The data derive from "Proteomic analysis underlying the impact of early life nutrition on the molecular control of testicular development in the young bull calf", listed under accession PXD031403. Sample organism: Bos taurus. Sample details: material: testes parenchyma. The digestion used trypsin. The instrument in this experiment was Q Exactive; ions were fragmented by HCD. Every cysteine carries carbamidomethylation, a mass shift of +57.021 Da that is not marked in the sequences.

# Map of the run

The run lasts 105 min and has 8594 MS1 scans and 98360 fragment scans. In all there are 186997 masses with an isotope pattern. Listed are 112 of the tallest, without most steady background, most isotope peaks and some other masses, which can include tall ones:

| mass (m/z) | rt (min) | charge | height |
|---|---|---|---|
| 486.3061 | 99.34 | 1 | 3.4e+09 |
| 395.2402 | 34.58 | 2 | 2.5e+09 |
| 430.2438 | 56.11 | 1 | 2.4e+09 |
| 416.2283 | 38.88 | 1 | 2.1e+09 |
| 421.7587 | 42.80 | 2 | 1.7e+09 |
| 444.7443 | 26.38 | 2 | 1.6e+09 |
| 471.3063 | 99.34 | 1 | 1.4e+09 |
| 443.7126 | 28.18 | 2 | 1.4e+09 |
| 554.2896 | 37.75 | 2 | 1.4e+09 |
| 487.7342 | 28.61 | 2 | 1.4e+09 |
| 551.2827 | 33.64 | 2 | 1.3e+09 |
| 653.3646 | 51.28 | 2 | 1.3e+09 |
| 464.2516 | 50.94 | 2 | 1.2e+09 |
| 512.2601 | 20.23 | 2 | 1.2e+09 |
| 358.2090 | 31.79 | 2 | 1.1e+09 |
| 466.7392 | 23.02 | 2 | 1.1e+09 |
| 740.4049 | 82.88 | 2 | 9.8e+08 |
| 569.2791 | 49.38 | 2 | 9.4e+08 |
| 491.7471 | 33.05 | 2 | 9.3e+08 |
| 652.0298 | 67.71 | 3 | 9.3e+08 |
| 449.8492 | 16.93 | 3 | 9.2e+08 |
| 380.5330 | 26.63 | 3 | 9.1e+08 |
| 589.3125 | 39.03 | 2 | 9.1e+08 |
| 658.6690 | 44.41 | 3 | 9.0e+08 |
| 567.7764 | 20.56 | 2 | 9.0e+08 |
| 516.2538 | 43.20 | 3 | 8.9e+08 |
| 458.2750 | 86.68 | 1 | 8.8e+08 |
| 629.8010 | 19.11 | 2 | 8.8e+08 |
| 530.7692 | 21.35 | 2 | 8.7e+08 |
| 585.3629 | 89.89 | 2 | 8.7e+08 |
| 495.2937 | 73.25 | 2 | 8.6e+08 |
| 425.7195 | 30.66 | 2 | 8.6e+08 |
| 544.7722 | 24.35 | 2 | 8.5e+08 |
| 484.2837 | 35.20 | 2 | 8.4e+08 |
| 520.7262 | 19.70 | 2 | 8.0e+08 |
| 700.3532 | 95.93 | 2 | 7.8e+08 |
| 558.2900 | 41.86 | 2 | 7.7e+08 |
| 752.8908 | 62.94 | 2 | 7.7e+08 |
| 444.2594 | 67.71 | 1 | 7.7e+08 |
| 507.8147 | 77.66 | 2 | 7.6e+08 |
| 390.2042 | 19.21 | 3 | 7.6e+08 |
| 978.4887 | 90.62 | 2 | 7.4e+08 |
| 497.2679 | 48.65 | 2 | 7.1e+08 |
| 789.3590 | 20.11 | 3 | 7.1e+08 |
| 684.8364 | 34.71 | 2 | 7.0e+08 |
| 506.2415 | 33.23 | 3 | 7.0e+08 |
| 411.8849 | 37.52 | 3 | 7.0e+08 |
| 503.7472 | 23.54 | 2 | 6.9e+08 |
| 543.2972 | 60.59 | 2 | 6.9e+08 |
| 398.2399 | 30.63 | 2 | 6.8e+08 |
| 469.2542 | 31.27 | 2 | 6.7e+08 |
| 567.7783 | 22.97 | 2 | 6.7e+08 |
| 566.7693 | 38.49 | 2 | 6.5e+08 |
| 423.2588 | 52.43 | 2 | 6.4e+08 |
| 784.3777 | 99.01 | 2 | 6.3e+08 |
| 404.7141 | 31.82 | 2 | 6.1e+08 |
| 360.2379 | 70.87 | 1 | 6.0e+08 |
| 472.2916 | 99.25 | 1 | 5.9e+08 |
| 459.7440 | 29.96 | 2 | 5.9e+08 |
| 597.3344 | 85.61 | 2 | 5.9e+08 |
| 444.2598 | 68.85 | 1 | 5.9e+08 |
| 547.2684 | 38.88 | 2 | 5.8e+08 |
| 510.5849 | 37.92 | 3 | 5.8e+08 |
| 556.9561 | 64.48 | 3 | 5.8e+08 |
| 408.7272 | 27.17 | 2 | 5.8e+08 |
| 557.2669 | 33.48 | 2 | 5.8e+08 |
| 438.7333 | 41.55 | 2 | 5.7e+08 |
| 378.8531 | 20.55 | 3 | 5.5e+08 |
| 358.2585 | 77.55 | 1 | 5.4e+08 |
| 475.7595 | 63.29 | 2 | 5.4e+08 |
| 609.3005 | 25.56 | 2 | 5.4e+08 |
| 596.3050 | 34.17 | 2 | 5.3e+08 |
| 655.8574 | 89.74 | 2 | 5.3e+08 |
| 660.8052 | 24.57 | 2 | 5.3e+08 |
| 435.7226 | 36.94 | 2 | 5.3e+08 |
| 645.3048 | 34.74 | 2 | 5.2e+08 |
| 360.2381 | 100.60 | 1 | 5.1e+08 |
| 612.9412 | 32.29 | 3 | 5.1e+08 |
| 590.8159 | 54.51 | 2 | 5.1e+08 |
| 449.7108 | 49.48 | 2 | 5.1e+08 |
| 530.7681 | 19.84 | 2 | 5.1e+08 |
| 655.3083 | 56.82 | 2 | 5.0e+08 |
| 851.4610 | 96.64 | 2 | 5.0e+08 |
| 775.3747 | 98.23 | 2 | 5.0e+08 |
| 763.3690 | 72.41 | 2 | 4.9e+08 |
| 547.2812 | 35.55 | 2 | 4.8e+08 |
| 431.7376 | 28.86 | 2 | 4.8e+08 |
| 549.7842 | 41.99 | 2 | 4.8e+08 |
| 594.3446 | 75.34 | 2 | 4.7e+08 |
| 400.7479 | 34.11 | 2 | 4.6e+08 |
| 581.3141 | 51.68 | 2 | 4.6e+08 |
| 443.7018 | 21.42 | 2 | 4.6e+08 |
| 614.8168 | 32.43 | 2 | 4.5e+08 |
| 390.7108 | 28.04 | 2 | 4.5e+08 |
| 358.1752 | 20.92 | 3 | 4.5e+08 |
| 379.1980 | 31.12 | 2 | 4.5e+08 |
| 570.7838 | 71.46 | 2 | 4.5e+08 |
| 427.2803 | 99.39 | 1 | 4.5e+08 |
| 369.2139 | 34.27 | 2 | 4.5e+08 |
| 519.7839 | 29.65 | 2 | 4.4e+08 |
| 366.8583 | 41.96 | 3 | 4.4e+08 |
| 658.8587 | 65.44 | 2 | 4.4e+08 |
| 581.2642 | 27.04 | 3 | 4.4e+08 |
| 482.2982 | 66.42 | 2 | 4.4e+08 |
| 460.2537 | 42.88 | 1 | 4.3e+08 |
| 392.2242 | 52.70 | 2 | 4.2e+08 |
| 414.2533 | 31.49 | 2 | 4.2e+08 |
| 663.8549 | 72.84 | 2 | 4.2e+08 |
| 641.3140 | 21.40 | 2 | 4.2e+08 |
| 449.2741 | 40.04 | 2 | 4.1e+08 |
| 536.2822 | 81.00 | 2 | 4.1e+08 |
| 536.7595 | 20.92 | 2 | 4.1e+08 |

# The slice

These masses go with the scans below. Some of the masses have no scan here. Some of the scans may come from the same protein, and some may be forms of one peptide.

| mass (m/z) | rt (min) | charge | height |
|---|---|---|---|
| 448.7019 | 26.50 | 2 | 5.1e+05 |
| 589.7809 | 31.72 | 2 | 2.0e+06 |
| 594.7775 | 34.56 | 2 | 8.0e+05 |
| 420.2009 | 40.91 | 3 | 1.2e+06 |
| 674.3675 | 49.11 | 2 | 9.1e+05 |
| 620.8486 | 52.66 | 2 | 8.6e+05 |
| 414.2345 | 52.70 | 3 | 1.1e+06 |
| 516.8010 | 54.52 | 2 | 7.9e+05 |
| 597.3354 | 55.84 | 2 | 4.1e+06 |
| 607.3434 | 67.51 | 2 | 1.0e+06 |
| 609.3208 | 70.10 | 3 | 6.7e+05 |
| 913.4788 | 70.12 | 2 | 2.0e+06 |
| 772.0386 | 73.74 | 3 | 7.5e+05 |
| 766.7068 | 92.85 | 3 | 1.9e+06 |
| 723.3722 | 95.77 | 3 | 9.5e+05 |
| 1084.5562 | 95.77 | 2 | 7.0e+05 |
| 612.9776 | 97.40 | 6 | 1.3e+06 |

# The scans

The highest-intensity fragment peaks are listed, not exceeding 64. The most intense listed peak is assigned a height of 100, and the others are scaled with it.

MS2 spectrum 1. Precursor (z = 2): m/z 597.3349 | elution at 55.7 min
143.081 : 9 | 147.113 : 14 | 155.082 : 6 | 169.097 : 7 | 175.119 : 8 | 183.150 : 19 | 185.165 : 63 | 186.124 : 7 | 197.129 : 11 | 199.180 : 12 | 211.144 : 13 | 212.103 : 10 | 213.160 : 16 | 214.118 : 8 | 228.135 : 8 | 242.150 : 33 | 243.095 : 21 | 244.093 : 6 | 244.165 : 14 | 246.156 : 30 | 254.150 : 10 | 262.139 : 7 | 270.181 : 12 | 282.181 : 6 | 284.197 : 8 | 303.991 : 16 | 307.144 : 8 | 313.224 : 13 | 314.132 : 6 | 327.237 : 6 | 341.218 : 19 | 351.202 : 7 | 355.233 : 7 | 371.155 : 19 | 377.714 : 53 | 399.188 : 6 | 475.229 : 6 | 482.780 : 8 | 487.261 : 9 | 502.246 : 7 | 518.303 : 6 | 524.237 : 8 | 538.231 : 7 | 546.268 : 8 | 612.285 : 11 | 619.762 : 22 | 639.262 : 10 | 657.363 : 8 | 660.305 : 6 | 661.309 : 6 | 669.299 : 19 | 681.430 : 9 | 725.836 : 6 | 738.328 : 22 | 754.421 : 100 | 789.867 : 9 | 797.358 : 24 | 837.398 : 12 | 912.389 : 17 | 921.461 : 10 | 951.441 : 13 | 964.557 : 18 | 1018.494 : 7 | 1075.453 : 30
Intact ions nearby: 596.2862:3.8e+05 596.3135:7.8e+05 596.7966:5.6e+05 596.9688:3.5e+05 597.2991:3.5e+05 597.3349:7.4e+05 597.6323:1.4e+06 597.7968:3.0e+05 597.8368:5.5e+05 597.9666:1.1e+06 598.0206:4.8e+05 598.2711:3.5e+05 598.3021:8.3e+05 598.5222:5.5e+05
Interpretation: ASAPLPGLSAPGR
Certainty: very strong
From: Heat shock protein beta-6 (HSPB6, Q148F8)
Assignments:
y1+	175.119
b3-H2O+	212.103
internal-APL	282.181
y8++	377.714
y10++	482.780
y5+	487.261
y11++	518.303
y7+	657.363
y8+	754.421
y10+	964.557
Probable co-eluting peptide: AAVNVVDFDDK (2+), giving b2+ 143.081, y1+ 147.113, b3+ 242.150, y2+ 262.139, y4+ 524.237, y5+ 639.262, y6+ 738.328, y7+ 837.398, y8+ 951.441

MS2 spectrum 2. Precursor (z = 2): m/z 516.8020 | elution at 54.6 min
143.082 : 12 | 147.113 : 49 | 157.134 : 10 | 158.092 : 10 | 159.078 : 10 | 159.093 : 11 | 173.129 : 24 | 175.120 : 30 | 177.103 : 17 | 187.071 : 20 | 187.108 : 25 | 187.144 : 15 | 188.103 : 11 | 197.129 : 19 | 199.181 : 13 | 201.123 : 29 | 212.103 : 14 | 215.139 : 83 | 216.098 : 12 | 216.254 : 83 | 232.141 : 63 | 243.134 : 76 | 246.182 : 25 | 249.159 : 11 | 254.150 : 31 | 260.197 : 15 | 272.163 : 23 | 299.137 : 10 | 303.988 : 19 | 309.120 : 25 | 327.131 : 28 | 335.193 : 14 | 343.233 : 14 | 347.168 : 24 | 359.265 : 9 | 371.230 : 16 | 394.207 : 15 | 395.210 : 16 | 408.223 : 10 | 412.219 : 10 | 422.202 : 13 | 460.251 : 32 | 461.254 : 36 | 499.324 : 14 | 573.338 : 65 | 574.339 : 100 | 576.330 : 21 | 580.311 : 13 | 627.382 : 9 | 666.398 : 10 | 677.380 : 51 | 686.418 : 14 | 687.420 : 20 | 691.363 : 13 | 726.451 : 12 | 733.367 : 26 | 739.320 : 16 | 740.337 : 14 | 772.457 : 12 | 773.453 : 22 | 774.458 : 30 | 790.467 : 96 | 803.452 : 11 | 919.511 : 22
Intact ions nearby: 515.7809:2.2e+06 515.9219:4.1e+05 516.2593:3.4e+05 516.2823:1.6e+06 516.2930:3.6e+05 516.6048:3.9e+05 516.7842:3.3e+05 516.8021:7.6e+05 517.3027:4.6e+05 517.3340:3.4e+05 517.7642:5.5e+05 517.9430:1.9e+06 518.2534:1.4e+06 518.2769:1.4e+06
Interpretation: LELTLQTSK
Certainty: very strong
From: Endoglin (ENG, Q1RMV1)
Assignments:
y1+	147.113
a2+	215.139
b2+	243.134
y3+	335.193
y5+	576.330
y6+	677.380
y7-H2O+	772.457
y7+	790.467
y8+	919.511
Probable co-eluting peptide: EGASILLDGR (2+), giving y1+ 175.120, b2+ 187.071, y2+ 232.141, y3+ 347.168, y4+ 460.251, y5+ 573.338, y6+ 686.418, y7+ 773.453

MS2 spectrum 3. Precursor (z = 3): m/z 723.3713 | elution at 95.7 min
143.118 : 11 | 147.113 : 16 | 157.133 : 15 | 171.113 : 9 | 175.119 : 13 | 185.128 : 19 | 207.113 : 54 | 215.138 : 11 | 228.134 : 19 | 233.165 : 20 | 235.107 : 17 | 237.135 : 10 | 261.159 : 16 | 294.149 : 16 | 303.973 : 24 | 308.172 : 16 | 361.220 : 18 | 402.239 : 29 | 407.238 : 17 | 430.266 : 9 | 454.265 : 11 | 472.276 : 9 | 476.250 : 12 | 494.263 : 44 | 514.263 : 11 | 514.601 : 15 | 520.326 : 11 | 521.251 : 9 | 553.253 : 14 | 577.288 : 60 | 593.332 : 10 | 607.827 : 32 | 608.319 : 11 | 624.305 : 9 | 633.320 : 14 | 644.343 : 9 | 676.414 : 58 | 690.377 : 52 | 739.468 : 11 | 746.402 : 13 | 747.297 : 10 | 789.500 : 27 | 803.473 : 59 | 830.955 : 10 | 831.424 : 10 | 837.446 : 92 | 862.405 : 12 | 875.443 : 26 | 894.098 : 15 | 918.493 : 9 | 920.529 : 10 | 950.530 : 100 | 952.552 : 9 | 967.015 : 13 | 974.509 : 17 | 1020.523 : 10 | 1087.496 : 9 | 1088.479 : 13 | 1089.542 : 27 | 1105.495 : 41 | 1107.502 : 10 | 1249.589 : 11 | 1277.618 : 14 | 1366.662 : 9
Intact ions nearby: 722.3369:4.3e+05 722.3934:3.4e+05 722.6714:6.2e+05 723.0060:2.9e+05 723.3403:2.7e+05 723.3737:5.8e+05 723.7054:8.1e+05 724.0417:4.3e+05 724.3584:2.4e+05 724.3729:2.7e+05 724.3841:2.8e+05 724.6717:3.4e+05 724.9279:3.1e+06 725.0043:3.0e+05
Interpretation: IASSIGCSTNNILFLTDVSR
Certainty: very strong
From: Enolase-phosphatase E1 (ENOPH1, Q0VD27)
Assignments:
a2+	157.133
y1+	175.119
b2+	185.128
y3+	361.220
b5-H2O+	454.265
b5+	472.276
y4+	476.250
y5+	577.288
y6+	690.377
y7+	837.446
y8+	950.530
b11+	1105.495
Probable co-eluting peptide: VAGMDVELTVEER (2+), giving b2+ 171.113, b3+ 228.134, y5+ 633.320, y6+ 746.402, y7+ 875.443, y8+ 974.509, y9+ 1089.542

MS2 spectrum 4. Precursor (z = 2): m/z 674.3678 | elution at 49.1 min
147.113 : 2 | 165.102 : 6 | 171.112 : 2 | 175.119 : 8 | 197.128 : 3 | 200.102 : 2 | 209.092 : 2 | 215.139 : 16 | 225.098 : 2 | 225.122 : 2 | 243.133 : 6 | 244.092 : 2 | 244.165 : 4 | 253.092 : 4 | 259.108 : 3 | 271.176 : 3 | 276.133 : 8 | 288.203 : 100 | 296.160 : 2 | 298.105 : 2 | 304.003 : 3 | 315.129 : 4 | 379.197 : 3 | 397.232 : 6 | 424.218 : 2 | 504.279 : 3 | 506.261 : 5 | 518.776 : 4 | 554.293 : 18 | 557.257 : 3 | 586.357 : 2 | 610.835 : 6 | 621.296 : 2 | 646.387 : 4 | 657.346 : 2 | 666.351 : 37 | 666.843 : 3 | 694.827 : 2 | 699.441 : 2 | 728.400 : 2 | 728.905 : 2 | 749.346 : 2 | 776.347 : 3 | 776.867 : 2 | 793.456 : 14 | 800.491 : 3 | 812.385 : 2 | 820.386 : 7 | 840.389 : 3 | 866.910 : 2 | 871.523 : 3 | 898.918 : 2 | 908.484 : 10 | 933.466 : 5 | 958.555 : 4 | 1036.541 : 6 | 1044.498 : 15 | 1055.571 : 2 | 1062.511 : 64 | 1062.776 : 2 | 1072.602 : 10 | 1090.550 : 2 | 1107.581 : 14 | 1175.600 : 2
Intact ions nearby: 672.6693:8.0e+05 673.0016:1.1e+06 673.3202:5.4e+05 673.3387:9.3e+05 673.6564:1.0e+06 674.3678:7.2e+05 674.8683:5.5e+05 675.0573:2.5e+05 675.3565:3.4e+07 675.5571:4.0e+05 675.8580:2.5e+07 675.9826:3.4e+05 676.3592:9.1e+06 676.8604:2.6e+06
Interpretation: FQNSATLTIQPK
Certainty: strong
From: Complement C5 (C5, F1MY85)
Assignments:
y1+	147.113
y2+	244.165
b2-NH3+	259.108
b2+	276.133
y5+	586.357
y6+	699.441
y7+	800.491
y8+	871.523
y9+	958.555
y10-NH3+	1055.571
y10+	1072.602

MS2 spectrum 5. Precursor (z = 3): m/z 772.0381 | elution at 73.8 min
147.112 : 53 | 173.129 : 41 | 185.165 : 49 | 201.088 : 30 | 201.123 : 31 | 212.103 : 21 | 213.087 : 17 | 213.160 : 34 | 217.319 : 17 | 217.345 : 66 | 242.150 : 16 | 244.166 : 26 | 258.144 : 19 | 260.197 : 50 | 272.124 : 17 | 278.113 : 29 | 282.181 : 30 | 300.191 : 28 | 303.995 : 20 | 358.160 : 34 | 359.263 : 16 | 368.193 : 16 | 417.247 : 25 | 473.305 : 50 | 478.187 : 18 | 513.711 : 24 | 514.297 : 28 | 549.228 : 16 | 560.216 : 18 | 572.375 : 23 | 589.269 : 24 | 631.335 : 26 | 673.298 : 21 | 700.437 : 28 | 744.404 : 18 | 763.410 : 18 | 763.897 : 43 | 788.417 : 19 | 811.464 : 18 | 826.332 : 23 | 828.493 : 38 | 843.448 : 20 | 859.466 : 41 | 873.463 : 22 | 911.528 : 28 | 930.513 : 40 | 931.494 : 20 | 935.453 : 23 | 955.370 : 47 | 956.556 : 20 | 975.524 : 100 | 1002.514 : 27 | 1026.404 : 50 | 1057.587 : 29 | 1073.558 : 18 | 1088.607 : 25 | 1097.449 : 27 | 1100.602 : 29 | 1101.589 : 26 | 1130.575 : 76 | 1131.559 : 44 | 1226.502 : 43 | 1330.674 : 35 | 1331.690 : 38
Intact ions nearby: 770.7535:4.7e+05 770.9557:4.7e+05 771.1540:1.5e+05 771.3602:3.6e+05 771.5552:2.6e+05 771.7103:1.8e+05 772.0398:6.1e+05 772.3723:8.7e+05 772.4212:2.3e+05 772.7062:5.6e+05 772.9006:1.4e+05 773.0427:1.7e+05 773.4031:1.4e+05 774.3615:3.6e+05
Interpretation: NPGVGNGDDEAAELM[Oxidation]QQVNVLK
Certainty: strong
From: Microtubule-associated protein RP/EB family member 1 (MAPRE1, Q3ZBD9)
Assignments:
y1+	147.112
b2+	212.103
y2+	260.197
internal-EAA	272.124
y3+	359.263
b4+	368.193
y4+	473.305
y5+	572.375
y6+	700.437
y7-NH3+	811.464
b9+	826.332
y7+	828.493
y8-CH4SO+	911.528
b10+	955.370
y8+	975.524
b11+	1026.404
y9+	1088.607
b12+	1097.449
b13+	1226.502

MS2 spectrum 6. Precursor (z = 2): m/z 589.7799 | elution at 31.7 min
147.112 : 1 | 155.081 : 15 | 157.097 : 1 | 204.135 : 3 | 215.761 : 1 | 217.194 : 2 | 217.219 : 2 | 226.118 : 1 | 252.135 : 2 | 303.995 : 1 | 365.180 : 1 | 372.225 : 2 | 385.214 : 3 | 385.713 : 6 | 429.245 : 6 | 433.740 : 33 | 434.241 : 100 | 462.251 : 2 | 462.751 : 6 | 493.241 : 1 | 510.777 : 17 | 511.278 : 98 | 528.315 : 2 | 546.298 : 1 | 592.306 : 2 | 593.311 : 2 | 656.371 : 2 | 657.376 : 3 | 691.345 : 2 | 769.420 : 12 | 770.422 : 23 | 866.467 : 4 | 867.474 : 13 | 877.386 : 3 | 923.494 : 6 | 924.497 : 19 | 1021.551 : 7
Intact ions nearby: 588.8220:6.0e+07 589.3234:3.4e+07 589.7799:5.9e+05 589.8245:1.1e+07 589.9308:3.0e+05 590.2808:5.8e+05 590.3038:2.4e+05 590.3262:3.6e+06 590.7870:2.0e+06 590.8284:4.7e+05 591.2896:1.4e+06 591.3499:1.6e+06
Interpretation: STISDEEIER
Certainty: weak
From: Charged multivesicular body protein 2b (CHMP2B, Q3SX42), if the peptide is right
Assignments:
y4+	546.298
y7+	877.386

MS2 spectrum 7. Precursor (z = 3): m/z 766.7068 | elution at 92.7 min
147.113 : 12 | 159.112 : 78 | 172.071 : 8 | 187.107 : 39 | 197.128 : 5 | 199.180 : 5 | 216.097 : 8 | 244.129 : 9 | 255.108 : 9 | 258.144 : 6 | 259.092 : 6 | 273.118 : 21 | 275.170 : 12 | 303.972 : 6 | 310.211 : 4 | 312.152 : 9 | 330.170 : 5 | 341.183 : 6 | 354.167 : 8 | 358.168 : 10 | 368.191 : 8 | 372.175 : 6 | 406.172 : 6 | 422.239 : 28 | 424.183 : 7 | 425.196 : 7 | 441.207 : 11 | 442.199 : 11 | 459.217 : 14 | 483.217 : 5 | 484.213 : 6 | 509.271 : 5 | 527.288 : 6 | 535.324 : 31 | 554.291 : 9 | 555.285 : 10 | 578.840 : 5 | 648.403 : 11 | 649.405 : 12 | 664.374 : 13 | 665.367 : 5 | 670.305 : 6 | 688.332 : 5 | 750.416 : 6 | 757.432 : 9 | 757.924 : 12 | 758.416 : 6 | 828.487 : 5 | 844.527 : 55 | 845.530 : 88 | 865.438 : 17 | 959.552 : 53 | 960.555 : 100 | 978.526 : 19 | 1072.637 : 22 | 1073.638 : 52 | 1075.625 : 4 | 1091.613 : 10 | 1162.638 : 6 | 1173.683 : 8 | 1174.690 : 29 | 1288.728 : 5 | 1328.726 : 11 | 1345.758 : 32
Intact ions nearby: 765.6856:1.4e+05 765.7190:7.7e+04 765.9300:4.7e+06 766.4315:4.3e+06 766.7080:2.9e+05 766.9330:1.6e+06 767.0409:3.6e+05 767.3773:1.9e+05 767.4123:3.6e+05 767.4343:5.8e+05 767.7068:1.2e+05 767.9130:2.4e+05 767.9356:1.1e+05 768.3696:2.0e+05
Compared with scan 5, the neutral mass is about 15.99 Da lighter. The peaks in common include scan 5's b4+, y1+ and y7+. Shifted by that mass: scan 5's y9+ to 1072.637.
Interpretation: NPGVGNGDDEAAELMQQVNVLK
Certainty: weak
From: Microtubule-associated protein RP/EB family member 1 (MAPRE1, Q3ZBD9), if the peptide is right
Assignments:
y1+	147.113
b4+	368.191
y7+	828.487
y8+	959.552
y9+	1072.637
Probable co-eluting peptide: EELALLDGSNVVFK (2+), giving b2+ 259.092, b3+ 372.175, y7+ 750.416, y8+ 865.438, y9+ 978.526, y10+ 1091.613

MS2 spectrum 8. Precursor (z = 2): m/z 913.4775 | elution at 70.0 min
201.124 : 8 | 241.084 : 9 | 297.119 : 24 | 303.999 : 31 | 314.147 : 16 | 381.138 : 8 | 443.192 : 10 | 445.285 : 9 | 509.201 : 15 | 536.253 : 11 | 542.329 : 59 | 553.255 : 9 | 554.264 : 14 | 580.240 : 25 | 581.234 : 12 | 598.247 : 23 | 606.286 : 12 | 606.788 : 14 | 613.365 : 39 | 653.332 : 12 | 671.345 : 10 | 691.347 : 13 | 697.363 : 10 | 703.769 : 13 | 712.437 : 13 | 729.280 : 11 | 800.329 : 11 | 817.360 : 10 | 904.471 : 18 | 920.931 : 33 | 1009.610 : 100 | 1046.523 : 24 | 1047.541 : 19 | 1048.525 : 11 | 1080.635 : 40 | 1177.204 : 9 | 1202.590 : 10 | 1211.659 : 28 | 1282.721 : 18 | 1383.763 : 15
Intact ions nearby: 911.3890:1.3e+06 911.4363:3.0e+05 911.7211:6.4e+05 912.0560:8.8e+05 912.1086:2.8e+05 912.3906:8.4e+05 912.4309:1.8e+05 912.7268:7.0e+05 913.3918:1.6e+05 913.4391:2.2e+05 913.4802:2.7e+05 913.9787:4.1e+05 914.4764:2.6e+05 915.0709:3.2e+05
Interpretation: QGQETAMAPSLVAPALNK
Certainty: very strong
From: Microtubule-associated protein RP/EB family member 1 (MAPRE1, Q3ZBD9)
Assignments:
internal-SL	201.124
b3-NH3+	297.119
b3+	314.147
b4+	443.192
y4+	445.285
y5+	542.329
b6-NH3+	598.247
y6+	613.365
y7+	712.437
b7-NH3+	729.280
b8-NH3+	800.329
b8+	817.360
precursor-H2O++	904.471
y10+	1009.610
y11+	1080.635
y12+	1211.659
y13+	1282.721
y14+	1383.763

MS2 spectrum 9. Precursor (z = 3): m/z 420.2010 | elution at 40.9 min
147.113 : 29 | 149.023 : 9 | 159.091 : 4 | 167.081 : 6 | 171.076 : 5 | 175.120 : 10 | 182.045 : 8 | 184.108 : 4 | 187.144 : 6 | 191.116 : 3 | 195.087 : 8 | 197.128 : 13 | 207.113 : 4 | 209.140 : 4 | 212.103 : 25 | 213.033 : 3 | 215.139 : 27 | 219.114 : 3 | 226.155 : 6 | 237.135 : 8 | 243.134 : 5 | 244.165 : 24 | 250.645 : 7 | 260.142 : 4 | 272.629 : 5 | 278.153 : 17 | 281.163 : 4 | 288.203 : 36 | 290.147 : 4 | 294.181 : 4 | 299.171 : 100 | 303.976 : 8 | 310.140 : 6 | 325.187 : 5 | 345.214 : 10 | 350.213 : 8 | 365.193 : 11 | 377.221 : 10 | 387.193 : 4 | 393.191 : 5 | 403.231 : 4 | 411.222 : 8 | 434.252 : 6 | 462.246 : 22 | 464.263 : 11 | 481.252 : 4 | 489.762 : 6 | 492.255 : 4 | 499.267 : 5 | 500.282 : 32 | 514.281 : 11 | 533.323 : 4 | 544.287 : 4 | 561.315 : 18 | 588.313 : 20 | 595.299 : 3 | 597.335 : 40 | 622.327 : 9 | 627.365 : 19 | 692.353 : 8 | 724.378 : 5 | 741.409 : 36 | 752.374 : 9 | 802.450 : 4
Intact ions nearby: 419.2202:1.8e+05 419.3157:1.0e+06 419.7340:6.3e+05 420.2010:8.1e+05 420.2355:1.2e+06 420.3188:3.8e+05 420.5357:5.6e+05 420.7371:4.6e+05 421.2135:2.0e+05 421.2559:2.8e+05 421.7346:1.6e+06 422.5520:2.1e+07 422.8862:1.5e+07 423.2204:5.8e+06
Interpretation: DM[Oxidation]GHTLGWTPK
Certainty: strong
From: Endoglin (ENG, Q1RMV1)
Assignments:
y1+	147.113
immonium W	159.091
y2-H2O+	226.155
y2+	244.165
y3+	345.214
y9-H2O++	489.762
y5+	588.313
y7+	802.450

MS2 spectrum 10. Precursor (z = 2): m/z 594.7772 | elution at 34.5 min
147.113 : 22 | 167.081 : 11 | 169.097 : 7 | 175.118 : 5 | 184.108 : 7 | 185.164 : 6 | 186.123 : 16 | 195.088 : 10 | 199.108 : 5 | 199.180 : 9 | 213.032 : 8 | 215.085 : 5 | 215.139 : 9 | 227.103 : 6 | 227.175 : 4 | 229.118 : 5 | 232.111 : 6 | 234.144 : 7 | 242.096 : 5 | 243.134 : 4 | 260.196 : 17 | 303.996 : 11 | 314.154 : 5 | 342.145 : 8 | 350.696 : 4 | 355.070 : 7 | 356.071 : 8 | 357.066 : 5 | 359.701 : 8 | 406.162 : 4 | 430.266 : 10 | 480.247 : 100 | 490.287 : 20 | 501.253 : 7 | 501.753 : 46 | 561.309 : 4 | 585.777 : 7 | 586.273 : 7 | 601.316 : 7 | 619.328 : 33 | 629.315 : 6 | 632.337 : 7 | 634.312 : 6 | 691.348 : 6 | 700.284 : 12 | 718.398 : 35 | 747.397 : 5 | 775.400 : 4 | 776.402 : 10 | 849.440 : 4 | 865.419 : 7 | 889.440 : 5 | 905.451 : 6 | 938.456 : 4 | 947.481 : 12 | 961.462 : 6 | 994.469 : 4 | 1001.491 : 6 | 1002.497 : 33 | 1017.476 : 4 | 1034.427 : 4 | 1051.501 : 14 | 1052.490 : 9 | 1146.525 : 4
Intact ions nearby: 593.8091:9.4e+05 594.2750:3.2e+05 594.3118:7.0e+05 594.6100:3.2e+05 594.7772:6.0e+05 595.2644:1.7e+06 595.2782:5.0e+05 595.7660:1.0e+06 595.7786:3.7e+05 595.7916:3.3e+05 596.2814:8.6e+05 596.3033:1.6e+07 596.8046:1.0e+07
Interpretation: HGELWCATSK
Certainty: strong
From: Pre-mRNA-processing factor 6 (PRPF6, Q2KJJ0)
Assignments:
y1+	147.113
b2+	195.088
y2+	234.144
precursor-H2O++	585.777
precursor-NH3++	586.273
y7+	865.419
y8+	994.469
y9+	1051.501
Probable co-eluting peptide: GKPEDVMPSVK (2+), giving b2+ 186.123, y4+ 430.266, y5+ 561.309, y7+ 775.400, y9+ 1001.491

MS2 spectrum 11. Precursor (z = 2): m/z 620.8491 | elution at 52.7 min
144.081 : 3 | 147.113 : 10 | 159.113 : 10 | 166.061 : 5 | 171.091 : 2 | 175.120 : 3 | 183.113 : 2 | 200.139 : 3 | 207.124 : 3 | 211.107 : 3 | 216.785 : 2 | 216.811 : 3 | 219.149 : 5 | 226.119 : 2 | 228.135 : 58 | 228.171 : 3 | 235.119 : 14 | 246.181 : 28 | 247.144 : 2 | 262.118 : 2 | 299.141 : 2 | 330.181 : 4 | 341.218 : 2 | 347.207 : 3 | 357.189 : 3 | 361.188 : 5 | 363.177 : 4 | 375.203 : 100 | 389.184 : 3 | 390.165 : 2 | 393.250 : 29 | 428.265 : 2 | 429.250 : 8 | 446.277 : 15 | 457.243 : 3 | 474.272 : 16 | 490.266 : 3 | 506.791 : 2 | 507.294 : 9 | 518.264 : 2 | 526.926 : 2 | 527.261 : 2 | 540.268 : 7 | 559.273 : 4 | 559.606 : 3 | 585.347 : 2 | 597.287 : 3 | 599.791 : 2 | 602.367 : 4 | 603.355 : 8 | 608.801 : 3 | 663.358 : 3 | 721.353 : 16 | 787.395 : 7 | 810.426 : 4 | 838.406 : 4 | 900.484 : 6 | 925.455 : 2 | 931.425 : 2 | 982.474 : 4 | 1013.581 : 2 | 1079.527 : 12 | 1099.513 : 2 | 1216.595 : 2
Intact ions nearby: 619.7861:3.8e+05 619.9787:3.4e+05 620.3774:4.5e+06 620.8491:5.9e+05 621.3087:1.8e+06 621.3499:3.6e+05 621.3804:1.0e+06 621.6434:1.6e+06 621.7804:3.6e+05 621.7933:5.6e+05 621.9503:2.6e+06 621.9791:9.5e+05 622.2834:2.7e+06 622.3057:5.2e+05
Interpretation: LNIISTSLHDK
Certainty: strong
From: Endoglin (ENG, Q1RMV1)
Assignments:
y1+	147.113
a2+	200.139
b2-NH3+	211.107
b2+	228.135
b3+	341.218
y7+	787.395
y8+	900.484

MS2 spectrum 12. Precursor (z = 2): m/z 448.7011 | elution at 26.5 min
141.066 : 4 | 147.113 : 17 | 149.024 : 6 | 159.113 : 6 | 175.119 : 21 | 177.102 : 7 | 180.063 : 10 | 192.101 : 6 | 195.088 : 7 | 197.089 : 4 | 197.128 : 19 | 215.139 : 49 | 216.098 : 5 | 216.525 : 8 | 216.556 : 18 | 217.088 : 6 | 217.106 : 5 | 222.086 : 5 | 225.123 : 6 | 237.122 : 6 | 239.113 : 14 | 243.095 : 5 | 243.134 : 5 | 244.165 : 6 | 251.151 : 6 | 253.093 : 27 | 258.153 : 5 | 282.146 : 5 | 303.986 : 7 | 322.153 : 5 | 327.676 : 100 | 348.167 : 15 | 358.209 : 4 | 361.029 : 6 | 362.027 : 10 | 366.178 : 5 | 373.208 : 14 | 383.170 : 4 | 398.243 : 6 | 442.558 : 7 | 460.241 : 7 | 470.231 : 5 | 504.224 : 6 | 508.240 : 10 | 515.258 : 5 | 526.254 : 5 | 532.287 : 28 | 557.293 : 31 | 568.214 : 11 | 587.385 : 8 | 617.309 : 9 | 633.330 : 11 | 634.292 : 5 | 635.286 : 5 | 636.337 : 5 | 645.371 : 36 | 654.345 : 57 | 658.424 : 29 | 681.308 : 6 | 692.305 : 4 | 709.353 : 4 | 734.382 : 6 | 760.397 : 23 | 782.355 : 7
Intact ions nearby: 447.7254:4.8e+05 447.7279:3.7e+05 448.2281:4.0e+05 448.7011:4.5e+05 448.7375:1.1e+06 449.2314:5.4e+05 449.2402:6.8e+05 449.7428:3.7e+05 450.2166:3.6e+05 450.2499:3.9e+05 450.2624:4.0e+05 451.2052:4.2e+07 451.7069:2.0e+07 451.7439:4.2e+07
Interpretation: NTLMDM[Oxidation]R
Certainty: moderate
Runners-up: NTLM[Oxidation]DMR - very weak
The fragments leave the site open.
From: Pre-mRNA-processing factor 6 (PRPF6, Q2KJJ0)
Assignments (best match):
y1+	175.119
b2+	216.098
y2+	322.153
y6-NH3++	383.170
y4-CH4SO+	504.224
y5-CH4SO+	617.309
y5+	681.308
y6+	782.355
Probable co-eluting peptide: HDLPPYR (2+), giving b2+ 253.093, b3+ 366.178, y4+ 532.287, y5+ 645.371, y6+ 760.397

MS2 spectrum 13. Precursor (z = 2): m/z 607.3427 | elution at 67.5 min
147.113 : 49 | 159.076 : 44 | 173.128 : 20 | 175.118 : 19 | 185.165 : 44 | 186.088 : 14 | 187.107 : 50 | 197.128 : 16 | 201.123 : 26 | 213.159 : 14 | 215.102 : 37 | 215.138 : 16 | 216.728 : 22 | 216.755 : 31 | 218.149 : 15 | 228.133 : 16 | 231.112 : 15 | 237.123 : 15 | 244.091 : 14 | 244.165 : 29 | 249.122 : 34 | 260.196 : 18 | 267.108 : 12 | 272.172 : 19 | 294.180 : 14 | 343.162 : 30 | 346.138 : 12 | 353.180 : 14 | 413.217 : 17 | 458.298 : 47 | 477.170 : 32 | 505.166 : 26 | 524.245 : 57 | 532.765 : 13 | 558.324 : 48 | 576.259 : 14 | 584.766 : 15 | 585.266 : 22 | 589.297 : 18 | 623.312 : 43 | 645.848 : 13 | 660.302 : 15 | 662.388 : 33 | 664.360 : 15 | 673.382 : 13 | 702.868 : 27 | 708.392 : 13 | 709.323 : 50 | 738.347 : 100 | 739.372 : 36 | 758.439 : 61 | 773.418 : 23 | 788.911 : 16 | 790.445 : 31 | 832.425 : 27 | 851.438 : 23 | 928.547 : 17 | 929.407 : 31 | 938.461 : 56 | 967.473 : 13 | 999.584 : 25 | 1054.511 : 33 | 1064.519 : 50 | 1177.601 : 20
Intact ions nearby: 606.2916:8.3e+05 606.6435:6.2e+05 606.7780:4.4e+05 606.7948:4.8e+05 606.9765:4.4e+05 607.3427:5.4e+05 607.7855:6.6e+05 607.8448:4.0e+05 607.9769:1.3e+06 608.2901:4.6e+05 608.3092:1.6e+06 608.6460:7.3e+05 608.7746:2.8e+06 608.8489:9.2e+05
Interpretation: DVAGISLPTNVK
Certainty: very strong
From: Protein arginine N-methyltransferase 9 (PRMT9, A5PJT3)
Assignments:
y1+	147.113
a2+	187.107
b2+	215.102
b4+	343.162
y5+	558.324
y7+	758.439
y9+	928.547
y10+	999.584

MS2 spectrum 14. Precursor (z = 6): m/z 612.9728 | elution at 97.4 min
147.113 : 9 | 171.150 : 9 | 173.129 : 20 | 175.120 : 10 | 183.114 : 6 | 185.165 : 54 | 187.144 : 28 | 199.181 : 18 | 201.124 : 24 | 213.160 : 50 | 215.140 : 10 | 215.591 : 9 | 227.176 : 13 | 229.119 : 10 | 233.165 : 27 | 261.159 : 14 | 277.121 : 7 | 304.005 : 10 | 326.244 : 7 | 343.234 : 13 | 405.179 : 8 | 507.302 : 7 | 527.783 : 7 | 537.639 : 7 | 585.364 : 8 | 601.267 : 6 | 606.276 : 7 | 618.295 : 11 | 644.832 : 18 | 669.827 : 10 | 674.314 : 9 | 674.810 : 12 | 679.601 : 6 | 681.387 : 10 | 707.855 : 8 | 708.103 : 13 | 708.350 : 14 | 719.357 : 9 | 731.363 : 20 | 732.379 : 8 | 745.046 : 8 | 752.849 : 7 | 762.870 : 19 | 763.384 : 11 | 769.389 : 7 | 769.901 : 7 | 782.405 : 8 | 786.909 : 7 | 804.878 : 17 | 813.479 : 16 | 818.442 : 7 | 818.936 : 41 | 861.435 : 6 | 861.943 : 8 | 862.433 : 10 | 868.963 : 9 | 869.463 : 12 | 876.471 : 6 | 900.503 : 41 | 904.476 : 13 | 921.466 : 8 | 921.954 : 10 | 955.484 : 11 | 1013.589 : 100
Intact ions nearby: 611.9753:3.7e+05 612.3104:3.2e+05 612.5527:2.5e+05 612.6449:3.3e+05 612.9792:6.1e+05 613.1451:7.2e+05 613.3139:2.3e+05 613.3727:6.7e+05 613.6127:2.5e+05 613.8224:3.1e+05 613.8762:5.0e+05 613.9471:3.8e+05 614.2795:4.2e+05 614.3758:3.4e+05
Interpretation: FEQVNLLDSN[Deamidated]AVHHIIYDFQPHVIVHCAAER
Certainty: moderate
Runners-up: FEQVN[Deamidated]LLDSNAVHHIIYDFQPHVIVHCAAER - very weak; FEQVNLLDSNAVHHIIYDFQ[Deamidated]PHVIVHCAAER - very weak
From: Methionine adenosyltransferase 2 subunit beta (MAT2B, Q29RI9)
Assignments (best match):
y1+	175.120
b2+	277.121
b3+	405.179
y9++	527.783
b5-NH3+	601.267
y5+	606.276
b5+	618.295
y11++	644.832
b6+	731.363
y13++	782.405
y15++	921.466
y8+	955.484

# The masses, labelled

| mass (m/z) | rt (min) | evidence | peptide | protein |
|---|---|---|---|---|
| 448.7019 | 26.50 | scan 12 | NTLMDM[Oxidation]R (site uncertain) | PRPF6 |
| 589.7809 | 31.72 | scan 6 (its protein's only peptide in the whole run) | STISDEEIER (uncertain) | CHMP2B, if the peptide is right (rests on one peptide) |
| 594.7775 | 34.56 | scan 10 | HGELWCATSK | PRPF6 |
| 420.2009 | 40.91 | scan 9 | DM[Oxidation]GHTLGWTPK | ENG |
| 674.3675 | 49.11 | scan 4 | FQNSATLTIQPK | Complement C5 (F1MY85) |
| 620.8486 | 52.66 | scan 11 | LNIISTSLHDK | ENG |
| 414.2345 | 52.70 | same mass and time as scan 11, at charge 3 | LNIISTSLHDK | ENG |
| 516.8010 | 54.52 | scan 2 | LELTLQTSK | ENG |
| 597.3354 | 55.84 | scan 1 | ASAPLPGLSAPGR | HSPB6 |
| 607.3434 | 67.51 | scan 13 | DVAGISLPTNVK | PRMT9 |
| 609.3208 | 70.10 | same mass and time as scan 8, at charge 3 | QGQETAMAPSLVAPALNK | MAPRE1 |
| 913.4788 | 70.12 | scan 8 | QGQETAMAPSLVAPALNK | MAPRE1 |
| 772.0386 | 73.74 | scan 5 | NPGVGNGDDEAAELM[Oxidation]QQVNVLK | MAPRE1 |
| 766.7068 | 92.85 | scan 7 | NPGVGNGDDEAAELMQQVNVLK (uncertain) | MAPRE1, if the peptide is right |
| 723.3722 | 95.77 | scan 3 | IASSIGCSTNNILFLTDVSR | ENOPH1 |
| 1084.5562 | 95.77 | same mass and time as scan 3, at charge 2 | IASSIGCSTNNILFLTDVSR | ENOPH1 |
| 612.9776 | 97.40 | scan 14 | FEQVNLLDSN[Deamidated]AVHHIIYDFQPHVIVHCAAER (uncertain) | MAT2B |

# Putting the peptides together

- Scans 2, 9 and 11: 3 peptides of Endoglin (ENG, Q1RMV1). These scans cover residues 75-83, 186-196 and 564-574 of its 647 residues.
- Scans 5 and 8: 2 peptides of Microtubule-associated protein RP/EB family member 1 (MAPRE1, Q3ZBD9). These scans cover residues 131-148 and 183-204 of its 268 residues. Scan 7 may belong here too.
- Scans 10 and 12: 2 peptides of Pre-mRNA-processing factor 6 (PRPF6, Q2KJJ0). These scans cover residues 248-254 and 908-917 of its 941 residues.